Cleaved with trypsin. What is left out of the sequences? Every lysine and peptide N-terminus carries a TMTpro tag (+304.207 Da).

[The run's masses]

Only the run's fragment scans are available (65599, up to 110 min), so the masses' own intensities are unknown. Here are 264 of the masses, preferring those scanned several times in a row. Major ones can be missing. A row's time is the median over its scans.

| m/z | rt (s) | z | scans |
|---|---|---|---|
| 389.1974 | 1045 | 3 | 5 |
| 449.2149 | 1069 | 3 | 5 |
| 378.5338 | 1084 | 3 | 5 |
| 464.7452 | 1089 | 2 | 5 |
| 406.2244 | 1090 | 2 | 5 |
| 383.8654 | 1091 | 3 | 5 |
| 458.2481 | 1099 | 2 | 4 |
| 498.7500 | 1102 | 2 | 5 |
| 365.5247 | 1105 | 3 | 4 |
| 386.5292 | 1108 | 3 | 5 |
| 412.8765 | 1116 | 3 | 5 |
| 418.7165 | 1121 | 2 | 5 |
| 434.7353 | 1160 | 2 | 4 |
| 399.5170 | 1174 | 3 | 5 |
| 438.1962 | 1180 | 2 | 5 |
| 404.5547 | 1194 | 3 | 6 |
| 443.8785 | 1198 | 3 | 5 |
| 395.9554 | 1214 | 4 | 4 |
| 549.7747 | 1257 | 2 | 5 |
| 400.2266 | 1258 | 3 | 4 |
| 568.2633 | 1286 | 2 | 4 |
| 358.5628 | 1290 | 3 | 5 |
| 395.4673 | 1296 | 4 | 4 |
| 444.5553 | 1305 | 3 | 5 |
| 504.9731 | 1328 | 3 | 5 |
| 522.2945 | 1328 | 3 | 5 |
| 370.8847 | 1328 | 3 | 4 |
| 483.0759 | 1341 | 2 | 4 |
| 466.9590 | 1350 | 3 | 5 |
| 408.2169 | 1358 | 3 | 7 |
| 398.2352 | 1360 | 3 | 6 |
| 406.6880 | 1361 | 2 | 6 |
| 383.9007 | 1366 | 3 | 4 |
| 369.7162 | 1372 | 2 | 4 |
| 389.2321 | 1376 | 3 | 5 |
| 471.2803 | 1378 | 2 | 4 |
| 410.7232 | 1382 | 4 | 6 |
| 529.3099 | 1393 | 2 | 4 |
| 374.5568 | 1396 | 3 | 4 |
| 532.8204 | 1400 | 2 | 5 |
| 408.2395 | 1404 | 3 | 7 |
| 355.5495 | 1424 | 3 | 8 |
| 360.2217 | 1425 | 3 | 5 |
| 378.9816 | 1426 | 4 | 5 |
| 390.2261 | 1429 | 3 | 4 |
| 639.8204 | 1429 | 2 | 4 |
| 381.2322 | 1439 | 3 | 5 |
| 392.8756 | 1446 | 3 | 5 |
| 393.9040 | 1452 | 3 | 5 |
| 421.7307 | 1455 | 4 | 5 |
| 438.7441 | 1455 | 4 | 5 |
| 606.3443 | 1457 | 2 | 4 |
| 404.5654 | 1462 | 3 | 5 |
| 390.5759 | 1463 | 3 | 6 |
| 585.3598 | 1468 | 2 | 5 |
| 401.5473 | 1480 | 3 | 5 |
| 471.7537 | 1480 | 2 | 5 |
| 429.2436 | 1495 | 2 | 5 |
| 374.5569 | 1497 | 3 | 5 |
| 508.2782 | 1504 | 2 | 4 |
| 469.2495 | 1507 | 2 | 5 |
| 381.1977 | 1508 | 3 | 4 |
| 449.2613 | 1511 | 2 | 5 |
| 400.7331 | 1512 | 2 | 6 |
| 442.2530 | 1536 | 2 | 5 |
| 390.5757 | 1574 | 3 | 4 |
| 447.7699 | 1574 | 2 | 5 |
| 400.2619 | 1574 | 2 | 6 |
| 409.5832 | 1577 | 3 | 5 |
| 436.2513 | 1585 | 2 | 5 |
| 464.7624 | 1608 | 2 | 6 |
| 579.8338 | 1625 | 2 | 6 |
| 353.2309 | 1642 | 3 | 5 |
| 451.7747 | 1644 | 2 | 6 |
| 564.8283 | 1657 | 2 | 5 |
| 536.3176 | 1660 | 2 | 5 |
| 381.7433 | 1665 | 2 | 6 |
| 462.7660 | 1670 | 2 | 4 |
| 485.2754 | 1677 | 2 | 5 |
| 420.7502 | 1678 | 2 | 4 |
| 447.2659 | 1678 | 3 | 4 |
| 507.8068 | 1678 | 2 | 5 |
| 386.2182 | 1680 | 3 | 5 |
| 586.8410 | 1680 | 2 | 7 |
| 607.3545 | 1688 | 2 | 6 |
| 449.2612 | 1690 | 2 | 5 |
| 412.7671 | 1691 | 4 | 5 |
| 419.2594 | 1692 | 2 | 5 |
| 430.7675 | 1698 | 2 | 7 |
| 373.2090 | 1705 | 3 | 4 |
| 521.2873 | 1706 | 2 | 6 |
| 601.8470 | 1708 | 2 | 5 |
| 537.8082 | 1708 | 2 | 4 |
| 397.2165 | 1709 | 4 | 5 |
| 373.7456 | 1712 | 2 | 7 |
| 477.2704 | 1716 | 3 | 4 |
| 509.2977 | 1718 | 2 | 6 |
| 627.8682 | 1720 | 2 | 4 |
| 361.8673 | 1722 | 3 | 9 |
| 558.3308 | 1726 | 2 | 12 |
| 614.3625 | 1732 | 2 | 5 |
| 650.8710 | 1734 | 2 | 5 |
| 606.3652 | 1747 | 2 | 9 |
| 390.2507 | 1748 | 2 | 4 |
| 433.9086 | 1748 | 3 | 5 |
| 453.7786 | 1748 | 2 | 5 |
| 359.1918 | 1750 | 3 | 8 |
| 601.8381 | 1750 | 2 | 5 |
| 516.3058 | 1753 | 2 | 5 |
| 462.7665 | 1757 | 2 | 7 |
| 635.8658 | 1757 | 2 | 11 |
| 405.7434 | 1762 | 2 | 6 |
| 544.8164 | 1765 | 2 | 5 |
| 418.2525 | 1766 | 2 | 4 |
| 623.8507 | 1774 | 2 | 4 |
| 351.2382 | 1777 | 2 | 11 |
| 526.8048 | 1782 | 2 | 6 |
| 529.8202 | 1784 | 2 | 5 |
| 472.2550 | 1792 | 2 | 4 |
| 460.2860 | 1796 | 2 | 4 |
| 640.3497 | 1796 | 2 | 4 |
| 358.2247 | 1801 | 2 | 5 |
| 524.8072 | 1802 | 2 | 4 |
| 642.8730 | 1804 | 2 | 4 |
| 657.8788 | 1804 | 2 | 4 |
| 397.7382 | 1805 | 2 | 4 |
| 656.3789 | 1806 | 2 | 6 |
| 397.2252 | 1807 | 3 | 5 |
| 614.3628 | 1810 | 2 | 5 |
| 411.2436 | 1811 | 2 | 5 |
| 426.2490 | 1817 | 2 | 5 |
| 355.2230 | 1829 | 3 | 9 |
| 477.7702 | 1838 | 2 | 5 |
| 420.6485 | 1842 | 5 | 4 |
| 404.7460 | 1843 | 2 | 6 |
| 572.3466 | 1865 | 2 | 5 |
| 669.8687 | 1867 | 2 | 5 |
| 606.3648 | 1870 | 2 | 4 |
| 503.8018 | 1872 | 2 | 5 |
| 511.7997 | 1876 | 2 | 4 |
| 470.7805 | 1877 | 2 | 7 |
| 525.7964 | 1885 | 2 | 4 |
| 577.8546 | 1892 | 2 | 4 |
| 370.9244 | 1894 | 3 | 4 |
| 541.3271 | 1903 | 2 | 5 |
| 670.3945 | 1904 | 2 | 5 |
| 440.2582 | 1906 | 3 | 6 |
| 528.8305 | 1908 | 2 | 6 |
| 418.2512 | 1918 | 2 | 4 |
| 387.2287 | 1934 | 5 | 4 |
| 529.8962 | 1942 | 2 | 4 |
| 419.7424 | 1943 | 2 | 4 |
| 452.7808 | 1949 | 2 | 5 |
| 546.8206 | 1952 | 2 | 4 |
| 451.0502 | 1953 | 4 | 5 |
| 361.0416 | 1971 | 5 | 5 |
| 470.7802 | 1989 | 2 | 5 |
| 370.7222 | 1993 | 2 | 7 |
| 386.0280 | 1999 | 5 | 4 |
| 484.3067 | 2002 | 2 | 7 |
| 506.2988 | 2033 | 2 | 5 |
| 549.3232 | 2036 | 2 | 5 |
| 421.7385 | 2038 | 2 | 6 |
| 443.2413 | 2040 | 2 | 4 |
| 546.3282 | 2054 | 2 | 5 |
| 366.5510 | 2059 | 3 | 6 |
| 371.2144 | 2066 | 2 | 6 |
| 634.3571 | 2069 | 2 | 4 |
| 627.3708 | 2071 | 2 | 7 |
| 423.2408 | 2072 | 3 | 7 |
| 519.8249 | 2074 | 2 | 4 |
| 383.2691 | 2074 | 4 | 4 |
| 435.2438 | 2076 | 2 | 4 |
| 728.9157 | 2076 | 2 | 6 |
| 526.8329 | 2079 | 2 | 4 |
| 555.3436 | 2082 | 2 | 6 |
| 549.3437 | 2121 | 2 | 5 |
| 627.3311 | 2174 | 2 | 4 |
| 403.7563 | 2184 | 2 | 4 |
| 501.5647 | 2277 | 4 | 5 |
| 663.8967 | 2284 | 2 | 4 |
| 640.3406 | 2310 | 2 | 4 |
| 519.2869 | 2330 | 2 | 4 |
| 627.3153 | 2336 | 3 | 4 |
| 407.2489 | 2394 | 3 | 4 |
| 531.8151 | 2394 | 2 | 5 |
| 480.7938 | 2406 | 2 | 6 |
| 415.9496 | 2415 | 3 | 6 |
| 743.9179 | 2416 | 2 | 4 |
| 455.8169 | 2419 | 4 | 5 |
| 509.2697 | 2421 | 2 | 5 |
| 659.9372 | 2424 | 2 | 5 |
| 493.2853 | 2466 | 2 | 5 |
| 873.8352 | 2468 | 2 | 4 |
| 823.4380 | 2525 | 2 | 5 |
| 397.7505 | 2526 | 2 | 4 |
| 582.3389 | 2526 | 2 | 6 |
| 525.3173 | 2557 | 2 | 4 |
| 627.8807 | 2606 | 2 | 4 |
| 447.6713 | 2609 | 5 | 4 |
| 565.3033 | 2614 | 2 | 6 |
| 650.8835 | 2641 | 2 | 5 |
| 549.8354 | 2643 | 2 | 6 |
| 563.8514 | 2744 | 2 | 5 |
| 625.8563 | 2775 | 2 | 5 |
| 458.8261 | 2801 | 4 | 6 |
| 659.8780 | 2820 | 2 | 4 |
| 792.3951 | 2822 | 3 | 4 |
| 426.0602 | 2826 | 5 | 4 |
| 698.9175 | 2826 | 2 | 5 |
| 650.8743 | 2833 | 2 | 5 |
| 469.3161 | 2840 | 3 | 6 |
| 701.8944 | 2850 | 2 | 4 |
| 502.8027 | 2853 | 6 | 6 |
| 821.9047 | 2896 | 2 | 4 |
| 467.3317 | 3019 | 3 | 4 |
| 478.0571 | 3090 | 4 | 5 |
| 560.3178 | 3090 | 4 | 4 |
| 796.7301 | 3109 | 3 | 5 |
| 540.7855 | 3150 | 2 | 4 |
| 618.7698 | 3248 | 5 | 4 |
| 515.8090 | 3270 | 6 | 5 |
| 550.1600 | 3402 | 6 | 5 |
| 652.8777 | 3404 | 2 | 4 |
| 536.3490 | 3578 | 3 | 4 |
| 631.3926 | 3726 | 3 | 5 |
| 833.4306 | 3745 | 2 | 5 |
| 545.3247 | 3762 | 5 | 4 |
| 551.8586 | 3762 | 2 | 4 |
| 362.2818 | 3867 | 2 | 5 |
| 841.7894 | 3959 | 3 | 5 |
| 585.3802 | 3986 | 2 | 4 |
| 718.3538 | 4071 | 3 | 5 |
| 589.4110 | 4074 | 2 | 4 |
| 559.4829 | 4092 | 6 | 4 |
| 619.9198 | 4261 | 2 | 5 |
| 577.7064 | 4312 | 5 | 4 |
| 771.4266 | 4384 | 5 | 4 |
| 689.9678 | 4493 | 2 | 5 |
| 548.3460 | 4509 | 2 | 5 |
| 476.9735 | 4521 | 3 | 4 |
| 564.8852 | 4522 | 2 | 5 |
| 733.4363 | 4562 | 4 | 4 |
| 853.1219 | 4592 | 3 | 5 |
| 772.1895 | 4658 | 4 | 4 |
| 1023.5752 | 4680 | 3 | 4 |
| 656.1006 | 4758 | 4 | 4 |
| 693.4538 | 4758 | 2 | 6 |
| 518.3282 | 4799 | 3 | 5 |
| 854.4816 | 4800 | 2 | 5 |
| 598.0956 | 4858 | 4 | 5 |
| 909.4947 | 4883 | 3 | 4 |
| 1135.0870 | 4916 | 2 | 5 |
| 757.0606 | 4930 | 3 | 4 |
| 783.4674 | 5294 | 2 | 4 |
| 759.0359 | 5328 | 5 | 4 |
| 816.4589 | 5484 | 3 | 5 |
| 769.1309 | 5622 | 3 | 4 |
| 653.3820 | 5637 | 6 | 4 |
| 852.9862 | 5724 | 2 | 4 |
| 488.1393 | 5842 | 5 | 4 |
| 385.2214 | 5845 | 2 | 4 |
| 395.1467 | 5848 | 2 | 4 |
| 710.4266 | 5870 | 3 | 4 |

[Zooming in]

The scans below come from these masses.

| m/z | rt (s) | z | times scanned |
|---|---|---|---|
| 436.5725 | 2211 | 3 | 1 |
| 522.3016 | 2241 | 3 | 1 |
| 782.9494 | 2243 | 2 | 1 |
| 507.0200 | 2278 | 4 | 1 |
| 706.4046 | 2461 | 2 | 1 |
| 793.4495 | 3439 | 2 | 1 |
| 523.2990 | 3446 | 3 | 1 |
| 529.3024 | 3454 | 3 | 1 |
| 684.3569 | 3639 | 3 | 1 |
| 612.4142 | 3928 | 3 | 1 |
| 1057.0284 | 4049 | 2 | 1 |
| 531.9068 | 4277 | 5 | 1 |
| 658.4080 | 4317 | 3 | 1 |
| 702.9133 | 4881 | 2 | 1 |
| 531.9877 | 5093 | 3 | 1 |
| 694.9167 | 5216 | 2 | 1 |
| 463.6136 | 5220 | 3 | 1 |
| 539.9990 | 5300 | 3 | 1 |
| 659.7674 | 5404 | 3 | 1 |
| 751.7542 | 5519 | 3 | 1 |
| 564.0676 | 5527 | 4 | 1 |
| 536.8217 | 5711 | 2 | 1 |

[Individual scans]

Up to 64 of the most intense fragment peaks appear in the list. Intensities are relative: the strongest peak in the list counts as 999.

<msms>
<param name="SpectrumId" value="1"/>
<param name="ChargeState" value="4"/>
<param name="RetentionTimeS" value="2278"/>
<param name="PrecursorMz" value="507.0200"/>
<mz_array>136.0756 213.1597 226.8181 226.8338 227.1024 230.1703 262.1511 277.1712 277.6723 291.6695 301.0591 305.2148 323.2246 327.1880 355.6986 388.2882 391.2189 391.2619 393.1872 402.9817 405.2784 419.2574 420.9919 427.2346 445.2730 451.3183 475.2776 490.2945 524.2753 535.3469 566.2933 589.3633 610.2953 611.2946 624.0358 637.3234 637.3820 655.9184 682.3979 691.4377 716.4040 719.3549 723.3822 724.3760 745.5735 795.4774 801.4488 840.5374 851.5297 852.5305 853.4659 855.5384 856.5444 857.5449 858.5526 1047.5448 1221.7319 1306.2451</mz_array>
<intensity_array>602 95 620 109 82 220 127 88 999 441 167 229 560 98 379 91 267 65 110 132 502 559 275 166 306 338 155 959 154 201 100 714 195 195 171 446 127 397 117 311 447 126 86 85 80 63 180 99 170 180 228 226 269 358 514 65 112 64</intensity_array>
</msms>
Sequence: NAVYPEGHHGNAVLSR
Probability correct: 99%
Annotated peaks: {"b(2)": 490.2945, "b(3)": 589.3633, "imm. Y": 136.0756, "b(1)": 419.2574, "y(7)": 716.4040, "y(12)++": 637.3234, "cleaved tag": 305.2148, "y(8)": 853.4659, "y(8)++": 427.2346, "y(10)++": 524.2753, "y(2)": 262.1511, "a(1)": 391.2619, "y(10)": 1047.5448}

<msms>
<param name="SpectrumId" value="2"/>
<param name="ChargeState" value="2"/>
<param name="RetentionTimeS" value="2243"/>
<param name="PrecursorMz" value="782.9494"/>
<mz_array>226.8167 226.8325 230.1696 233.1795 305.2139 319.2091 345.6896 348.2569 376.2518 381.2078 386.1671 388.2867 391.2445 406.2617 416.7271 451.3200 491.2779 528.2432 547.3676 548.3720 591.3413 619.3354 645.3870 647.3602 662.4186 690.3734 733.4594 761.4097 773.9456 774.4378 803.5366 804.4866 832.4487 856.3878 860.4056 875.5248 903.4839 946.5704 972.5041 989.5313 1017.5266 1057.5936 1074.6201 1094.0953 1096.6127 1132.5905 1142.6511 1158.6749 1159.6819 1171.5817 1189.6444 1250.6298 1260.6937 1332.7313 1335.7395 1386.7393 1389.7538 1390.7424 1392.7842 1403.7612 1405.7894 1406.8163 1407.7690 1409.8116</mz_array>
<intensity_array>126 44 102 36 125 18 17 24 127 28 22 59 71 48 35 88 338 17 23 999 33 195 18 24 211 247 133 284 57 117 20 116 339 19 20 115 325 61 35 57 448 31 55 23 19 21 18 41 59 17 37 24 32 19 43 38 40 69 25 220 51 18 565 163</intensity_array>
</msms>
Sequence: ADQAAAANPK
Probability correct: 99%
Annotated peaks: {"y(2)": 548.3720, "b(8)": 1017.5266, "b(6)": 832.4487, "b(2)": 491.2779, "b(7)": 903.4839, "b(5)": 761.4097, "b(4)": 690.3734, "y(3)": 662.4186, "b(3)": 619.3354, "b(1)": 376.2518, "cleaved tag": 305.2139, "precursor-NH3++": 774.4378, "y(5)": 804.4866, "y(6)": 875.5248, "y(1)": 451.3200, "y(7)": 946.5704, "a(8)": 989.5313, "precursor-H2O++": 773.9456, "y(8)": 1074.6201, "y(9)": 1189.6444, "a(3)": 591.3413, "y(8)-NH3": 1057.5936, "a(1)": 348.2569, "internal DQAA": 386.1671, "y(3)-NH3": 645.3870}

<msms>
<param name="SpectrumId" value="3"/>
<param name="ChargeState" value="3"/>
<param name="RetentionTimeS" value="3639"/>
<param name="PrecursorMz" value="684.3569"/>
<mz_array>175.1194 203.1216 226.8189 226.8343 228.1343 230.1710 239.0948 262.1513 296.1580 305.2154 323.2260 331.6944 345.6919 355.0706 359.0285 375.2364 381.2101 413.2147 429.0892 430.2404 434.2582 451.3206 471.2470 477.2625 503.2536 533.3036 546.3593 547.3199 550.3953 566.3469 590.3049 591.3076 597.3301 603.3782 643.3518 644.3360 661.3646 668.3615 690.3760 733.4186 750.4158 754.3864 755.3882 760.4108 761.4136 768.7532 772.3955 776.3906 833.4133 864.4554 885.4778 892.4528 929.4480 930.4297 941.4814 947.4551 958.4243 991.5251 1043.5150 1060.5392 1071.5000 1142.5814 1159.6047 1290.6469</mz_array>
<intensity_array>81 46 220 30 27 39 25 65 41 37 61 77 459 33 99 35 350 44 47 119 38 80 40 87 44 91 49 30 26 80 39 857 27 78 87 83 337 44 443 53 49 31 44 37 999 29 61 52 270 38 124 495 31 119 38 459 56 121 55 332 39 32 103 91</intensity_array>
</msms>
Sequence: GDNVAMVINGDQGTISR
Probability correct: 99%
Annotated peaks: {"b(5)": 761.4136, "b(3)": 591.3076, "b(6)": 892.4528, "y(9)": 947.4551, "b(4)": 690.3760, "y(6)": 661.3646, "y(10)": 1060.5392, "y(8)": 833.4133, "b(7)": 991.5251, "y(9)-NH3": 930.4297, "y(11)": 1159.6047, "y(5)": 533.3036, "y(12)": 1290.6469, "b(2)": 477.2625, "y(6)-H2O": 643.3518, "y(6)-NH3": 644.3360, "y(1)": 175.1194, "y(2)": 262.1513, "y(10)-NH3": 1043.5150, "a(5)": 733.4186, "y(7)": 776.3906, "a(6)": 864.4554, "cleaved tag": 305.2154, "y(3)": 375.2364, "y(11)-NH3": 1142.5814, "y(9)-H2O": 929.4480, "internal IN": 228.1343}

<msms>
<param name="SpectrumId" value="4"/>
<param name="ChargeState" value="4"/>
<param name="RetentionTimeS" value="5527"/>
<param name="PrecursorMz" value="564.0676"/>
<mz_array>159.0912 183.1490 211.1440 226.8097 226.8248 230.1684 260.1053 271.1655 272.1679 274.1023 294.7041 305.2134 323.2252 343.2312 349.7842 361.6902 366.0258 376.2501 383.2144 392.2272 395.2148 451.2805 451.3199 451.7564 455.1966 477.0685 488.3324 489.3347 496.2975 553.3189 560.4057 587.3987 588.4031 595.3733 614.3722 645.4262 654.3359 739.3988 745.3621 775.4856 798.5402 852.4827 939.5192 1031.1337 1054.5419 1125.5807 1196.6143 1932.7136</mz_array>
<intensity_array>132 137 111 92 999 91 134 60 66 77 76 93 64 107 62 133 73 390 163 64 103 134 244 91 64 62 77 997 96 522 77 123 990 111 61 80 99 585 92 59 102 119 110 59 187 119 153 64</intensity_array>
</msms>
Sequence: AIVPLMQAADSIWGIHAR
Probability correct: 99%
Annotated peaks: {"b(2)": 489.3347, "b(3)": 588.4031, "y(6)": 739.3988, "y(5)": 553.3189, "b(1)": 376.2501, "y(9)": 1054.5419, "y(3)": 383.2144, "y(11)": 1196.6143, "internal PL-CO": 183.1490, "internal MQ": 260.1053, "y(6)-NH3++": 361.6902, "imm. W": 159.0912, "y(7)": 852.4827, "y(10)": 1125.5807, "internal PL": 211.1440, "y(8)": 939.5192, "b(5)": 798.5402, "y(4)": 496.2975, "cleaved tag": 305.2134, "internal ADS": 274.1023, "a(3)": 560.4057}

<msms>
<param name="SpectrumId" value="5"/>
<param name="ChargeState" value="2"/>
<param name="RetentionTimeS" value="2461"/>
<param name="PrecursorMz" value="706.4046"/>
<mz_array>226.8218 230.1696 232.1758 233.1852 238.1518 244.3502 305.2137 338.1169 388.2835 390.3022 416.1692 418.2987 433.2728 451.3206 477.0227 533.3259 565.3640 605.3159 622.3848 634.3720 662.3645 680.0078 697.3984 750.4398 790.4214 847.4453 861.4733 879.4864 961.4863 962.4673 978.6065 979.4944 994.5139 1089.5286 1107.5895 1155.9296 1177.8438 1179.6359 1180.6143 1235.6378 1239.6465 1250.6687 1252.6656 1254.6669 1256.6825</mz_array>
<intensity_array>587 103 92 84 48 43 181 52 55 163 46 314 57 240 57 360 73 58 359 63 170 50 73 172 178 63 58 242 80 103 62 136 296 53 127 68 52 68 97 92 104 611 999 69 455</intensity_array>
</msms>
Sequence: IDEQGNK
Probability correct: 99%
Annotated peaks: {"b(2)": 533.3259, "y(3)": 622.3848, "b(1)": 418.2987, "y(6)": 994.5139, "y(5)": 879.4864, "y(1)": 451.3206, "cleaved tag": 305.2137, "b(4)": 790.4214, "y(4)": 750.4398, "b(3)": 662.3645, "a(1)": 390.3022, "b(6)": 961.4863, "precursor-H2O++": 697.3984, "y(2)": 565.3640, "b(5)": 847.4453, "a(3)": 634.3720, "y(5)-H2O": 861.4733}

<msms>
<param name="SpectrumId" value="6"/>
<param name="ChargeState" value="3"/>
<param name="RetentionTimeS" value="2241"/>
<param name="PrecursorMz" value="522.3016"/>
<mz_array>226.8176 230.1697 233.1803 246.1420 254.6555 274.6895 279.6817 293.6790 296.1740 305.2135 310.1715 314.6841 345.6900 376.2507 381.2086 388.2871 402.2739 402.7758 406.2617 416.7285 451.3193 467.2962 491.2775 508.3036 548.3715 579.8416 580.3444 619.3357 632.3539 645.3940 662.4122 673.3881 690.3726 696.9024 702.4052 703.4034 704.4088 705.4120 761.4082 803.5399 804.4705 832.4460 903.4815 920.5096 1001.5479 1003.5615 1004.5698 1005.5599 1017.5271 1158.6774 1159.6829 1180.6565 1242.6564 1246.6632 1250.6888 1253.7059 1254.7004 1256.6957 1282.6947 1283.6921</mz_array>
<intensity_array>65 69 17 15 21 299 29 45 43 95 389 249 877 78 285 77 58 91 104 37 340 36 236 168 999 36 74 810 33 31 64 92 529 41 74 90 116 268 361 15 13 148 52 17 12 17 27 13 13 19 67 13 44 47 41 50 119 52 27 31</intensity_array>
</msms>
Same neutral mass as scan 2, at another charge and at about the same time. Recurring here: scan 2's b(4), b(5), b(6), b(7), b(8), y(1), y(2) and y(3).
Sequence: ADQAAAANPK
Probability correct: 99%
Annotated peaks: {"y(2)": 548.3715, "b(3)": 619.3357, "b(4)": 690.3726, "b(5)": 761.4082, "y(1)": 451.3193, "y(2)++": 274.6895, "b(2)": 491.2775, "b(6)": 832.4460, "cleaved tag": 305.2135, "b(1)": 376.2507, "y(3)": 662.4122, "b(7)": 903.4815, "y(3)-NH3": 645.3940, "b(8)": 1017.5271}

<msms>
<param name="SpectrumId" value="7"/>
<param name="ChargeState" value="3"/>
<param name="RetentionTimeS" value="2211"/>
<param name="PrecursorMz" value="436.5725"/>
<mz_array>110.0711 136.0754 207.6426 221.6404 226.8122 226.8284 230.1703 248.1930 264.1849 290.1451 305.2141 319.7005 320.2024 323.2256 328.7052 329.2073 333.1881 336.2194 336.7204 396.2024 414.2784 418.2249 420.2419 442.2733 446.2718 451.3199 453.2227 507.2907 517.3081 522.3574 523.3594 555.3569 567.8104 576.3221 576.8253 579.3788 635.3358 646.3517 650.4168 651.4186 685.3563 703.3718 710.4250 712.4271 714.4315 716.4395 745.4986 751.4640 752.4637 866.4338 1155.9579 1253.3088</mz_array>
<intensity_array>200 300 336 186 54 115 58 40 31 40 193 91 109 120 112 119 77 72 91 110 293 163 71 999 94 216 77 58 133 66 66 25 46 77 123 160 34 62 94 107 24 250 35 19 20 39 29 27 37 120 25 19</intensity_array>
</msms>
Sequence: HYGEALSAR
Probability correct: 95%
Annotated peaks: {"b(1)": 442.2733, "imm. Y": 136.0754, "a(1)": 414.2784, "y(7)": 703.3718, "imm. H": 110.0711, "cleaved tag": 305.2141, "b(1)++": 221.6404, "y(5)": 517.3081, "y(8)": 866.4338, "b(4)++": 396.2024, "y(4)": 446.2718, "y(3)": 333.1881, "y(6)": 646.3517, "y(7)-H2O": 685.3563}

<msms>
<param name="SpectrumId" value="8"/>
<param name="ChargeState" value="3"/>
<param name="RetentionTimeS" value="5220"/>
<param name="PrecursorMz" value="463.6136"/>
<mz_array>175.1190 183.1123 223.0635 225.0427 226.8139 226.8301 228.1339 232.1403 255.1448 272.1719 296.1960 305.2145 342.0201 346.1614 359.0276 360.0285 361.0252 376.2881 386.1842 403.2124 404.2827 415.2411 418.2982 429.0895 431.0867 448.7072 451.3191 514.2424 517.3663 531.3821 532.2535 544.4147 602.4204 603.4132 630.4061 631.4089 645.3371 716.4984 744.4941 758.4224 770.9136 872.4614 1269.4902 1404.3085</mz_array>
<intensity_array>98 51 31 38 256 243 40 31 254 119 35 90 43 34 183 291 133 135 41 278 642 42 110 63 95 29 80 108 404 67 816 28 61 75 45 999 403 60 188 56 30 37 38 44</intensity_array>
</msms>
Sequence: VLNLLEMPR
Probability correct: 99%
Annotated peaks: {"b(3)": 631.4089, "y(4)": 532.2535, "b(1)": 404.2827, "b(2)": 517.3663, "y(5)": 645.3371, "y(3)": 403.2124, "y(2)-NH3": 255.1448, "b(4)": 744.4941, "a(1)": 376.2881, "y(2)": 272.1719, "y(4)-H2O": 514.2424, "y(1)": 175.1190, "cleaved tag": 305.2145, "a(3)": 603.4132, "a(4)": 716.4984, "y(6)": 758.4224, "y(3)-NH3": 386.1842, "internal LN": 228.1339, "y(7)": 872.4614}

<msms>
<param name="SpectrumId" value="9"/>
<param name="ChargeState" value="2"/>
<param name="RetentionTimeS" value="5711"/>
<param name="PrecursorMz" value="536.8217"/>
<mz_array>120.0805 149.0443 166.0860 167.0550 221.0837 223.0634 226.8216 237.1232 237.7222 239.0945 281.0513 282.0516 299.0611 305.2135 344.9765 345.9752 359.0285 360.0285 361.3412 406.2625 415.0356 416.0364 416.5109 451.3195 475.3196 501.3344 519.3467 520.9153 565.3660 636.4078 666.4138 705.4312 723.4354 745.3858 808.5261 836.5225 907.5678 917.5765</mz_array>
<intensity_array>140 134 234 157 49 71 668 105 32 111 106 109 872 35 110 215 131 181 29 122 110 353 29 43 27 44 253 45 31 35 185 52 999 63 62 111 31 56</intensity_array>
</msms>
Sequence: TLFGIAF
Probability correct: 65%
Next best: TLFGLAF (35%)
I/L variants: identical fragment masses.
Annotated peaks, taking the likeliest candidate: {"b(4)": 723.4354, "b(2)": 519.3467, "y(1)": 166.0860, "b(3)": 666.4138, "imm. F": 120.0805, "b(1)": 406.2625, "b(5)": 836.5225, "y(2)": 237.1232, "a(5)": 808.5261, "b(4)-H2O": 705.4312, "b(2)-H2O": 501.3344, "cleaved tag": 305.2135}

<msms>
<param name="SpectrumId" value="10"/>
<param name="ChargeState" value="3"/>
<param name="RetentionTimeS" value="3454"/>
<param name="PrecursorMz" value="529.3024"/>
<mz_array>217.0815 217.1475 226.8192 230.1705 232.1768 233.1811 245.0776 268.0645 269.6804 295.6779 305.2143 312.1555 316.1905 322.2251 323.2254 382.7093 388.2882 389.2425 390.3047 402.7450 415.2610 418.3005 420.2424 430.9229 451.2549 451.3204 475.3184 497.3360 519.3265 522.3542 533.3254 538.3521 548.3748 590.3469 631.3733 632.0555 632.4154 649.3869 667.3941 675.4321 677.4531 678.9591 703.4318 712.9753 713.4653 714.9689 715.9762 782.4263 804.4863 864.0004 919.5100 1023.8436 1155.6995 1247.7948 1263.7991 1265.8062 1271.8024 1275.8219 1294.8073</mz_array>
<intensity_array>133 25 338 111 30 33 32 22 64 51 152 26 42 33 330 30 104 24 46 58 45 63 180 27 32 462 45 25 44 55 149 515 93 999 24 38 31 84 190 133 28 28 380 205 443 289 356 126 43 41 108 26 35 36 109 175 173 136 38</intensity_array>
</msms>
Sequence: DLGLTDESK
Probability correct: 99%
Annotated peaks: {"b(3)": 590.3469, "y(2)": 538.3521, "y(1)": 451.3204, "b(4)": 703.4318, "y(3)": 667.3941, "b(1)": 420.2424, "cleaved tag": 305.2143, "b(2)": 533.3254, "internal TD": 217.0815, "a(4)": 675.4321, "y(4)": 782.4263, "b(6)": 919.5100, "y(3)-H2O": 649.3869, "y(2)++": 269.6804, "b(5)": 804.4863, "internal DE": 245.0776, "y(4)-H2O++": 382.7093}

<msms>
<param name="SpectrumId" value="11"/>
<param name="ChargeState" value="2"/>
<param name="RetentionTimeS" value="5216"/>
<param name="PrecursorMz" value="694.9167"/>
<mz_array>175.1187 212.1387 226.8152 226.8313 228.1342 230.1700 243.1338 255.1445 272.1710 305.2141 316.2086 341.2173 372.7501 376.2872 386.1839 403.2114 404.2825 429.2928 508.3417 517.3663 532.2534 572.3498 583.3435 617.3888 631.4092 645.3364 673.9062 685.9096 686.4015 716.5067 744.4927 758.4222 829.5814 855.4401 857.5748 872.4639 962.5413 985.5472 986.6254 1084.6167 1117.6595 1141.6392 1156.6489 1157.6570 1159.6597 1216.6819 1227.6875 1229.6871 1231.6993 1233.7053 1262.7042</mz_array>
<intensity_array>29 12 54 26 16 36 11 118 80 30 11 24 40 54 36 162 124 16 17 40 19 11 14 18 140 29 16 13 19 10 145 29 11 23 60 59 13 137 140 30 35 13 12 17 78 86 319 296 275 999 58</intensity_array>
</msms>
The same neutral mass as scan 8, in a different charge state and at about the same time. The peaks in common include that scan's b(4), y(1), y(2), y(3), y(4), y(5), y(6) and y(7).
Sequence: VLNLLEMPR
Probability correct: 99%
Annotated peaks: {"y(3)": 403.2114, "b(4)": 744.4927, "b(6)": 986.6254, "b(3)": 631.4092, "y(8)": 985.5472, "b(1)": 404.2825, "y(2)-NH3": 255.1445, "y(2)": 272.1710, "b(5)": 857.5748, "y(7)": 872.4639, "a(1)": 376.2872, "b(2)": 517.3663, "y(3)-NH3": 386.1839, "b(7)": 1117.6595, "cleaved tag": 305.2141, "y(5)": 645.3364, "y(6)": 758.4222, "y(1)": 175.1187, "internal LNL": 341.2173, "y(7)-NH3": 855.4401, "y(4)": 532.2534, "precursor-NH3++": 686.4015, "precursor-H2O++": 685.9096, "a(5)": 829.5814}

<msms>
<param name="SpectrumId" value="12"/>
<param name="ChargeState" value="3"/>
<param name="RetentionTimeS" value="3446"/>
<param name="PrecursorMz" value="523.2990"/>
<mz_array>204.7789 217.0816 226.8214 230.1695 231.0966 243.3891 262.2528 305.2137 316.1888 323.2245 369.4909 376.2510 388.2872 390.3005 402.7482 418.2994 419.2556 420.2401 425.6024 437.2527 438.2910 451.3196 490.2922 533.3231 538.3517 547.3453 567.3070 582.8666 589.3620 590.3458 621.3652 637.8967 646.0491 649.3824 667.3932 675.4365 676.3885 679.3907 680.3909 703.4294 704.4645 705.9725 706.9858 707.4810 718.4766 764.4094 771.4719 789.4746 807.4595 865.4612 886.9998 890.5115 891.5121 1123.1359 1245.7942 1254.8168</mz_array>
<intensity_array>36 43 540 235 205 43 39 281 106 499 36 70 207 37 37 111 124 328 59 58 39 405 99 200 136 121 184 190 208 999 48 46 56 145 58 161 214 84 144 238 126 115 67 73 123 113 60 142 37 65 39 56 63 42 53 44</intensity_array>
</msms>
Relative to scan 10, this peptide measures about 18.01 Da lighter. Shared peaks include scan 10's b(1), b(2), b(3), b(4), y(1), y(2) and y(3). Moved by the same mass: scan 10's y(4) to 764.4094.
Sequence: DLGLTD(-h2o)ESK
Probability correct: 75%
Next best: DLGLT(-h2o)DESK (10%)
Same sequence; the site is what is uncertain.
Annotated peaks, taking the likeliest candidate: {"b(3)": 590.3458, "y(1)": 451.3196, "b(1)": 420.2401, "cleaved tag": 305.2137, "b(4)": 703.4294, "b(2)": 533.3231, "a(4)": 675.4365, "y(3)-H2O": 649.3824, "y(2)": 538.3517, "y(4)": 764.4094, "y(5)": 865.4612, "y(3)": 667.3932}

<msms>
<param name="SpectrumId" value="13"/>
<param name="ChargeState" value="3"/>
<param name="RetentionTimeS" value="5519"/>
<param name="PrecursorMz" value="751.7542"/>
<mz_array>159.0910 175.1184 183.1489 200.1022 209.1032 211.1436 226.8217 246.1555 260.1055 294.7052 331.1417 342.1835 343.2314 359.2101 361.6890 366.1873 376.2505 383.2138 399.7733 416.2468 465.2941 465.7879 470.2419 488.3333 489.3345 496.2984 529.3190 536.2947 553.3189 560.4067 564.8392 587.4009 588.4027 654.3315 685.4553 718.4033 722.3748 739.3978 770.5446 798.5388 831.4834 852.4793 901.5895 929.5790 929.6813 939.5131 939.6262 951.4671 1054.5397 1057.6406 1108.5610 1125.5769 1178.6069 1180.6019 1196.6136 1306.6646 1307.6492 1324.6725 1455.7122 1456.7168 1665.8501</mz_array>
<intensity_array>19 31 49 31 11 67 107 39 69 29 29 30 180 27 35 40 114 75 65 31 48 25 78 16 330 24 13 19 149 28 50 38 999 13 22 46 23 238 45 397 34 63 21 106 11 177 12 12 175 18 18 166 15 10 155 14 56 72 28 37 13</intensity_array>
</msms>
The same neutral mass as scan 4, at another charge and at about the same time. Shared peaks include that scan's y(4), y(5), y(6), y(7), y(8), y(9), y(10) and y(11).
Sequence: AIVPLMQAADSIWGIHAR
Probability correct: 99%
Annotated peaks: {"b(3)": 588.4027, "b(5)": 798.5388, "b(2)": 489.3345, "y(6)": 739.3978, "y(8)": 939.5131, "y(9)": 1054.5397, "y(10)": 1125.5769, "y(11)": 1196.6136, "y(5)": 553.3189, "b(1)": 376.2505, "b(6)": 929.5790, "internal PLMQ": 470.2419, "y(3)": 383.2138, "y(12)": 1324.6725, "internal MQ": 260.1055, "internal PL": 211.1436, "y(7)": 852.4793, "y(12)-NH3": 1307.6492, "internal PL-CO": 183.1489, "a(5)": 770.5446, "y(3)-NH3": 366.1873, "y(2)": 246.1555, "y(13) iso1": 1456.7168, "y(6)-NH3++": 361.6890, "internal QA": 200.1022, "y(1)": 175.1184, "internal PLM": 342.1835, "internal MQA": 331.1417, "y(13)": 1455.7122, "a(3)": 560.4067, "y(4)": 496.2984, "y(6)-NH3": 722.3748, "b(4)": 685.4553, "a(6)": 901.5895, "y(5)-NH3": 536.2947, "imm. W": 159.0910, "b(7)": 1057.6406, "y(11)-H2O": 1178.6069, "y(12)-H2O": 1306.6646, "y(15)": 1665.8501, "y(12)-NH3++": 654.3315, "internal HA": 209.1032}

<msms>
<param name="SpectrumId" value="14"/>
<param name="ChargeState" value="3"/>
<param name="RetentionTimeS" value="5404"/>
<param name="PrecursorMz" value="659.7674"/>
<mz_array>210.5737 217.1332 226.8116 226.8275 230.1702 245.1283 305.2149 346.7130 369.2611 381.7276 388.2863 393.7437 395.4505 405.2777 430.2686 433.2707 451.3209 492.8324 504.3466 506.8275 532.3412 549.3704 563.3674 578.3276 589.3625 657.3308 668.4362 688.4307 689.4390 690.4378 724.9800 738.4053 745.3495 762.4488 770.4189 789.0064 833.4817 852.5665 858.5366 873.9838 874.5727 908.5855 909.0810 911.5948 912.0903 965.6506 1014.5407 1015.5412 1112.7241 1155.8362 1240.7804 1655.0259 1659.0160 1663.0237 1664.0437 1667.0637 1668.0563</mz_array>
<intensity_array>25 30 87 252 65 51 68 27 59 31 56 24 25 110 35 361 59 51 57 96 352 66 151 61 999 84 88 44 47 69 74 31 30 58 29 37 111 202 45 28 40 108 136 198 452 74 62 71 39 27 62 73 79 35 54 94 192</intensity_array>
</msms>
Sequence: KQFLPLIQLLR
Probability correct: 90%
Annotated peaks: {"y(7)": 852.5665, "b(4)++": 563.3674, "b(3)++": 506.8275, "b(6)++": 668.4362, "b(7)++": 724.9800, "y(8)": 965.6506, "cleaved tag": 305.2149, "y(10)": 1240.7804, "b(1)++": 369.2611, "y(9)": 1112.7241, "b(8)++": 789.0064}

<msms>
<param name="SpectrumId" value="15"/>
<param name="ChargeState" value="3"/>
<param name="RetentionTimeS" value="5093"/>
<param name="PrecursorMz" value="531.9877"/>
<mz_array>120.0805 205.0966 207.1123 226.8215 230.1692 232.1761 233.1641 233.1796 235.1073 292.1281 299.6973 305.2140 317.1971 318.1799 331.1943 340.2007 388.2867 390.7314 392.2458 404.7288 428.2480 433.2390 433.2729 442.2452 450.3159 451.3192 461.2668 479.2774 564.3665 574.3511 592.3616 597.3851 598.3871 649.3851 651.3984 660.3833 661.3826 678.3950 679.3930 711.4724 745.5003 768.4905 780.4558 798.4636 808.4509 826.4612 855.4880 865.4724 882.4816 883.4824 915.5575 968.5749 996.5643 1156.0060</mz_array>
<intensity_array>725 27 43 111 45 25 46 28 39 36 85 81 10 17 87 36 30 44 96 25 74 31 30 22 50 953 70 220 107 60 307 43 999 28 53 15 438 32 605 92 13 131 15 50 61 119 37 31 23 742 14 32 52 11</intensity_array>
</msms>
Sequence: SSLSFGLFK
Probability correct: 99%
Annotated peaks: {"y(2)": 598.3871, "y(1)": 451.3192, "b(6)": 883.4824, "imm. F": 120.0805, "b(4)": 679.3930, "b(4)-H2O": 661.3826, "b(3)": 592.3616, "b(2)": 479.2774, "y(4)": 768.4905, "b(5)": 826.4612, "a(3)": 564.3665, "b(1)": 392.2458, "y(3)": 711.4724, "y(2)++": 299.6973, "cleaved tag": 305.2140, "b(2)-H2O": 461.2668, "b(5)-H2O": 808.4509, "b(3)-H2O": 574.3511, "a(4)": 651.3984, "b(7)": 996.5643, "a(5)": 798.4636, "internal SF-CO": 207.1123, "internal SF": 235.1073, "a(6)": 855.4880, "internal SFG": 292.1281, "a(7)": 968.5749, "b(6)-H2O": 865.4724, "internal FG": 205.0966, "internal FGL": 318.1799, "y(5)": 915.5575}

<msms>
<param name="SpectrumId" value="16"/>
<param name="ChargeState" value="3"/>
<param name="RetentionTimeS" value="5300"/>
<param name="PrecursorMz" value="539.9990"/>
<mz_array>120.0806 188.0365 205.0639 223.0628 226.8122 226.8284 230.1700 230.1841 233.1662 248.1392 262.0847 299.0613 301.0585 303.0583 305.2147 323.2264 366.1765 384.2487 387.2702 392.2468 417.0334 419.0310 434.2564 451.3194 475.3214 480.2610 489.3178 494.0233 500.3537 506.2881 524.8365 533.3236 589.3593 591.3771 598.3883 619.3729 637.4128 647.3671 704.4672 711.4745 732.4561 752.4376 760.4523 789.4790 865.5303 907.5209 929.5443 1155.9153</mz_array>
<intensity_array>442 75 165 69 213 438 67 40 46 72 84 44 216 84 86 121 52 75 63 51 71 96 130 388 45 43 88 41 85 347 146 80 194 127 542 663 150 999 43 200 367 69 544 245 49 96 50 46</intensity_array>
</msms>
Sequence: EVNLFLFK
Probability correct: 99%
Annotated peaks: {"b(3)": 647.3671, "a(3)": 619.3729, "b(4)": 760.4523, "y(2)": 598.3883, "imm. F": 120.0806, "y(1)": 451.3194, "a(4)": 732.4561, "y(3)": 711.4745, "b(1)": 434.2564, "b(5)": 907.5209, "cleaved tag": 305.2147, "b(2)": 533.3236}

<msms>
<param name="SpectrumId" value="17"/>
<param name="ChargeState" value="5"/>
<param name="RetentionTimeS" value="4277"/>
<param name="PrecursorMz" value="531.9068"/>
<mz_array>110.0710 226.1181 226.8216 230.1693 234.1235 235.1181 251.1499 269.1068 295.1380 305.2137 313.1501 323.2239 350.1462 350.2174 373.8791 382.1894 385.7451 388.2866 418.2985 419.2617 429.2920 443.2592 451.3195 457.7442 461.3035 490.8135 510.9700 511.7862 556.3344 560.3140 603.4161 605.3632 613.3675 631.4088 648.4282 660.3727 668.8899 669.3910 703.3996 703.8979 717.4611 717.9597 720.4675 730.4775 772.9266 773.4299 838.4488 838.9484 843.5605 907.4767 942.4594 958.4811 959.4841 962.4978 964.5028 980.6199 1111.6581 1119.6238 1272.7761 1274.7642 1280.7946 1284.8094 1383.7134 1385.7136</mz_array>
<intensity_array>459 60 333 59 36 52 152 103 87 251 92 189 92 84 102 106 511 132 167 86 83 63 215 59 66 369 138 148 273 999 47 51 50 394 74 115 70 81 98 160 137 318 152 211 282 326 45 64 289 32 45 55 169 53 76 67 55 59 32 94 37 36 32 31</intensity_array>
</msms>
Sequence: LNVVLHMPQSIPHDYRK
Probability correct: 99%
Annotated peaks: {"y(6)++": 560.3140, "y(3)++": 385.7451, "imm. H": 110.0710, "b(3)": 631.4088, "b(6)++": 490.8135, "y(10)++ iso1": 773.4299, "b(5)": 843.5605, "y(10)++": 772.9266, "b(7)++": 556.3344, "cleaved tag": 305.2137, "y(1)": 451.3195, "b(4)": 730.4775, "b(1)": 418.2985, "b(10)-NH3++": 703.8979, "internal LH": 251.1499, "y(5)++": 511.7862, "y(8)++": 660.3727, "internal LHM": 382.1894, "internal HM": 269.1068, "y(6)+++": 373.8791, "b(10)-H2O++": 703.3996, "internal PQS": 313.1501, "internal PHD": 350.1462, "internal PQS-H2O": 295.1380, "internal VLH": 350.2174, "b(9)++ iso1": 669.3910, "b(9)++": 668.8899, "b(6)": 980.6199, "y(11)++ iso1": 838.9484, "y(4)++": 443.2592, "internal PQ": 226.1181, "y(6)": 1119.6238, "b(7)": 1111.6581, "internal PH": 235.1181, "a(3)": 603.4161, "y(11)++": 838.4488}

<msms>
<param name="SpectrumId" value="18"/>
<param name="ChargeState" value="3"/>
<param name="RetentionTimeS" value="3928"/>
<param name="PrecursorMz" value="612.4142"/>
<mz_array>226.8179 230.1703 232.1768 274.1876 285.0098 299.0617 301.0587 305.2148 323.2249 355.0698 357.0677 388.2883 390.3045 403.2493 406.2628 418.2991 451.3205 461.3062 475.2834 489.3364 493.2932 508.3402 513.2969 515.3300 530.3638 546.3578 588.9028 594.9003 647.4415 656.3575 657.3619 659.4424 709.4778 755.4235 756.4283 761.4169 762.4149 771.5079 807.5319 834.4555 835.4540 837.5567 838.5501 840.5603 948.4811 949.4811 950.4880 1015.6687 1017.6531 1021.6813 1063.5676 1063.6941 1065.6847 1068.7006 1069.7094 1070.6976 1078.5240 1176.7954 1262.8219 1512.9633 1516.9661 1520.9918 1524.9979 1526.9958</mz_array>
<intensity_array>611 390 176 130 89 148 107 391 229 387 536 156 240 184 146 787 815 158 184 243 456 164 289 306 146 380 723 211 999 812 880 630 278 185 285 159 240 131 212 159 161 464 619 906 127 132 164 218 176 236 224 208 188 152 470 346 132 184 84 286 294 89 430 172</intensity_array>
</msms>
Sequence: IAGLPKPVK
Probability correct: 99%
Annotated peaks: {"y(3)": 647.4415, "y(1)": 451.3205, "b(1)": 418.2991, "y(5)++": 588.9028, "b(4)": 659.4424, "cleaved tag": 305.2148, "b(3)": 546.3578, "y(8)++": 709.4778, "b(2)": 489.3364, "a(1)": 390.3045, "b(6)++": 594.9003, "y(5)": 1176.7954}

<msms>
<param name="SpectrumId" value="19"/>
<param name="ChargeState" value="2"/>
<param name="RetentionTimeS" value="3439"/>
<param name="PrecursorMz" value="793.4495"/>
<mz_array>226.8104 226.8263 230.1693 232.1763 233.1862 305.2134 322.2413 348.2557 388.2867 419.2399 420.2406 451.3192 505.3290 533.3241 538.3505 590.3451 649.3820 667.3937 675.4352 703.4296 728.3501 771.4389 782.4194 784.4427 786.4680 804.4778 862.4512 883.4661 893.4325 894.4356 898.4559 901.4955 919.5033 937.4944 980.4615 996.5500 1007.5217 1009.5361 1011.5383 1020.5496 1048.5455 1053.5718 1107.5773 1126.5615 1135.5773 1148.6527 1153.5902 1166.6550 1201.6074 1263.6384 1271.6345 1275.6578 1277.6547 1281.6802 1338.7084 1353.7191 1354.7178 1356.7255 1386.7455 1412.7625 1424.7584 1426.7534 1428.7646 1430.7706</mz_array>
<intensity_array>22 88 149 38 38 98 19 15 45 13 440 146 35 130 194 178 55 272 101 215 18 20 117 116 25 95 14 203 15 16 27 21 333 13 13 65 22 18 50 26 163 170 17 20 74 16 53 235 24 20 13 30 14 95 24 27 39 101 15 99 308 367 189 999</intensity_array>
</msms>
The same neutral mass as scan 10, at another charge and at about the same time. Recurring here: that scan's b(3), b(4), b(5), b(6), y(1), y(2), y(3) and y(4).
Sequence: DLGLTDESK
Probability correct: 99%
Annotated peaks: {"b(1)": 420.2406, "b(6)": 919.5033, "y(3)": 667.3937, "y(8)": 1166.6550, "b(4)": 703.4296, "y(5)": 883.4661, "y(2)": 538.3505, "b(3)": 590.3451, "y(7)": 1053.5718, "b(7)": 1048.5455, "y(1)": 451.3192, "b(2)": 533.3241, "y(4)": 782.4194, "precursor-H2O++": 784.4427, "a(4)": 675.4352, "cleaved tag": 305.2134, "b(5)": 804.4778, "b(8)": 1135.5773, "y(6)": 996.5500, "y(3)-H2O": 649.3820, "a(2)": 505.3290, "a(7)": 1020.5496, "b(5)-H2O": 786.4680, "b(6)-H2O": 901.4955, "a(8)": 1107.5773, "y(8)-H2O": 1148.6527}

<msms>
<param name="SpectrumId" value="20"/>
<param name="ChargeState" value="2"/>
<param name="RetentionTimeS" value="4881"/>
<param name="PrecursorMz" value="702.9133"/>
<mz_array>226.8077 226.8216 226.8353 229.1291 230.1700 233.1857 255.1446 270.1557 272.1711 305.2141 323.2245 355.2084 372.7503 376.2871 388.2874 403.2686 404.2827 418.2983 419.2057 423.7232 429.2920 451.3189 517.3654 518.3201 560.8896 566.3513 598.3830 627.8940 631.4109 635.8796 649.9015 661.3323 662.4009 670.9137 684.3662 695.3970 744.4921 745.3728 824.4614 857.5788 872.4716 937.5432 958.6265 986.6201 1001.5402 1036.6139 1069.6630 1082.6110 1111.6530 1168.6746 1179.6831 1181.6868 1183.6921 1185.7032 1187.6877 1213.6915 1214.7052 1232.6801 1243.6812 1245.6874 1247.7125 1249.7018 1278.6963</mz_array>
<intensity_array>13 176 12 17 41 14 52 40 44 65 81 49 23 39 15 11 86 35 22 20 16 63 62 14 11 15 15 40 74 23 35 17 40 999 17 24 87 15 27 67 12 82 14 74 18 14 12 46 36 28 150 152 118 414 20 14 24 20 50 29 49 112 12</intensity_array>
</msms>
Compared with scan 8, this peptide measures about 15.99 Da heavier. Shared peaks include scan 8's b(1), b(2), b(3), b(4) and y(2). Moved by the same mass: scan 8's y(3) to 419.2057, y(5) to 661.3323.
Sequence: VLNLLEM(ox)PR
Probability correct: 99%
Annotated peaks: {"precursor-CH4SO++": 670.9137, "b(4)": 744.4921, "b(1)": 404.2827, "y(8)-CH4SO": 937.5432, "b(6)": 986.6201, "b(3)": 631.4109, "b(5)": 857.5788, "cleaved tag": 305.2141, "b(2)": 517.3654, "y(2)-NH3": 255.1446, "y(3)-CH4SO": 355.2084, "y(2)": 272.1711, "a(1)": 376.2871, "y(7)-CH4SO": 824.4614, "y(3)": 419.2057, "y(8)": 1001.5402, "y(5)": 661.3323, "a(6)": 958.6265, "b(8)-NH3": 1213.6915}

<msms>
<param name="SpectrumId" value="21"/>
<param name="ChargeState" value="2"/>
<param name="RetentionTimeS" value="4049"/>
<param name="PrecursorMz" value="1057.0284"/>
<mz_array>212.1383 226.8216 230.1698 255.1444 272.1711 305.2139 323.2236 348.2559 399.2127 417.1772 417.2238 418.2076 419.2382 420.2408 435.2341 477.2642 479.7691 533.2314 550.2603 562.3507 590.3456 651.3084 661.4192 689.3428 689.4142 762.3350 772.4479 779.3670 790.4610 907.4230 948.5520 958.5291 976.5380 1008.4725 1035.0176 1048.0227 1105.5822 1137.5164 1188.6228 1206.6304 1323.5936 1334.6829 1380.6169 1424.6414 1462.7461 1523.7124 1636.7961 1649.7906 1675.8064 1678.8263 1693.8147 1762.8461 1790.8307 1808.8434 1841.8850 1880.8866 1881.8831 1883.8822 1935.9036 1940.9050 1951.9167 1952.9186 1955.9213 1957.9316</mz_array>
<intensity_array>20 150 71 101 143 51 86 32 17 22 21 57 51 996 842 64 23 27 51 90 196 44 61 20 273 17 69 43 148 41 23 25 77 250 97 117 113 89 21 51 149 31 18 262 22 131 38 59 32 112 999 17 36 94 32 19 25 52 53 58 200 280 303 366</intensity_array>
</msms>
Sequence: N(deam)GLVTWETQQTDYPR
Probability correct: 99%
Annotated peaks: {"y(14)": 1693.8147, "b(1)": 420.2408, "y(3)": 435.2341, "b(4)": 689.4142, "y(11)": 1424.6414, "y(8)": 1008.4725, "b(3)": 590.3456, "y(10)": 1323.5936, "b(5)": 790.4610, "y(2)": 272.1711, "y(12)": 1523.7124, "precursor-H2O++": 1048.0227, "b(7)": 1105.5822, "b(12)": 1678.8263, "y(2)-NH3": 255.1444, "a(3)": 562.3507, "y(9)": 1137.5164, "b(6)": 976.5380, "b(5)-H2O": 772.4479, "b(2)": 477.2642, "a(4)": 661.4192, "y(3)-NH3": 418.2076, "y(4)": 550.2603, "cleaved tag": 305.2139, "b(8)": 1206.6304, "y(5)": 651.3084, "y(6)": 779.3670, "y(7)": 907.4230, "y(13)": 1636.7961, "y(14)-H2O": 1675.8064, "b(13)": 1841.8850, "b(9)": 1334.6829, "y(4)-NH3": 533.2314, "b(6)-H2O": 958.5291, "a(6)": 948.5520, "b(10)": 1462.7461, "internal TWE": 417.1772, "y(3)-H2O": 417.2238, "b(8)-H2O": 1188.6228, "y(6)-NH3": 762.3350}

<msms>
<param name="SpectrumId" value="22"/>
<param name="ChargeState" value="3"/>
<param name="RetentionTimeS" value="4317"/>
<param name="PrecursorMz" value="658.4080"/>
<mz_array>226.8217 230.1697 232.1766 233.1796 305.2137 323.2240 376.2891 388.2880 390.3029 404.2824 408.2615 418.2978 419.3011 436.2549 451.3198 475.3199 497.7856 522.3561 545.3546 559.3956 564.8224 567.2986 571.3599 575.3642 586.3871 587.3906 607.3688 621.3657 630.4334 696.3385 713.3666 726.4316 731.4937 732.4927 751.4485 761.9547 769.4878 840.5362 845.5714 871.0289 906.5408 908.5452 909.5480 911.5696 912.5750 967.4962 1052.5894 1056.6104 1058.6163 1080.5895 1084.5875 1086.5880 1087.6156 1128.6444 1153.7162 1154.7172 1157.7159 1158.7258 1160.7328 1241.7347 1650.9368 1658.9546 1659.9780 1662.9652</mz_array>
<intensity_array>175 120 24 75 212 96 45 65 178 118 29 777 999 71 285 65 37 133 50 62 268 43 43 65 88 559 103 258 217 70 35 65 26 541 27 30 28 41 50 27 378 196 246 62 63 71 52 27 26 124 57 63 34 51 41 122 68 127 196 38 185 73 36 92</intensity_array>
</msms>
Sequence: MMEKIPLAK
Probability correct: 99%
Annotated peaks: {"y(4)": 732.4927, "y(1)": 451.3198, "b(4)++": 564.8224, "b(5)++": 621.3657, "cleaved tag": 305.2137, "y(2)": 522.3561, "b(1)": 436.2549, "b(3)": 696.3385, "b(7)++": 726.4316, "b(4)": 1128.6444, "y(5)": 845.5714, "b(2)": 567.2986, "b(5)": 1241.7347, "b(8)++": 761.9547, "a(1)": 408.2615, "y(8)++": 769.4878}

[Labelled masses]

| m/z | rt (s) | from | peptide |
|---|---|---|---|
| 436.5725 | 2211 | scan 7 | HYGEALSAR |
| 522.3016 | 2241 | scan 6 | ADQAAAANPK |
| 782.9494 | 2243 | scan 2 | ADQAAAANPK |
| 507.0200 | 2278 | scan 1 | NAVYPEGHHGNAVLSR |
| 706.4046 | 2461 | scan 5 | IDEQGNK |
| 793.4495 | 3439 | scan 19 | DLGLTDESK |
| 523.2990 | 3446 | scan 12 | DLGLTD(-h2o)ESK (site uncertain) |
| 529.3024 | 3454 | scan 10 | DLGLTDESK |
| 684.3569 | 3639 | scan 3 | GDNVAMVINGDQGTISR |
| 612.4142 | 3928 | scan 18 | IAGLPKPVK |
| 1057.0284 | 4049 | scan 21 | N(deam)GLVTWETQQTDYPR |
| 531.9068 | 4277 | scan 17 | LNVVLHMPQSIPHDYRK |
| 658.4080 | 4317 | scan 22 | MMEKIPLAK |
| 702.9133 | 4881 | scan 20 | VLNLLEM(ox)PR |
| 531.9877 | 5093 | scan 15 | SSLSFGLFK |
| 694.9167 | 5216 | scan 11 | VLNLLEMPR |
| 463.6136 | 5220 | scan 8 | VLNLLEMPR |
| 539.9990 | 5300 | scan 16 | EVNLFLFK |
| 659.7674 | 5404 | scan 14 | KQFLPLIQLLR |
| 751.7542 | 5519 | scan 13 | AIVPLMQAADSIWGIHAR |
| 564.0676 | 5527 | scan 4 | AIVPLMQAADSIWGIHAR |
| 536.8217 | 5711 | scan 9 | TLFGIAF (I or L uncertain) |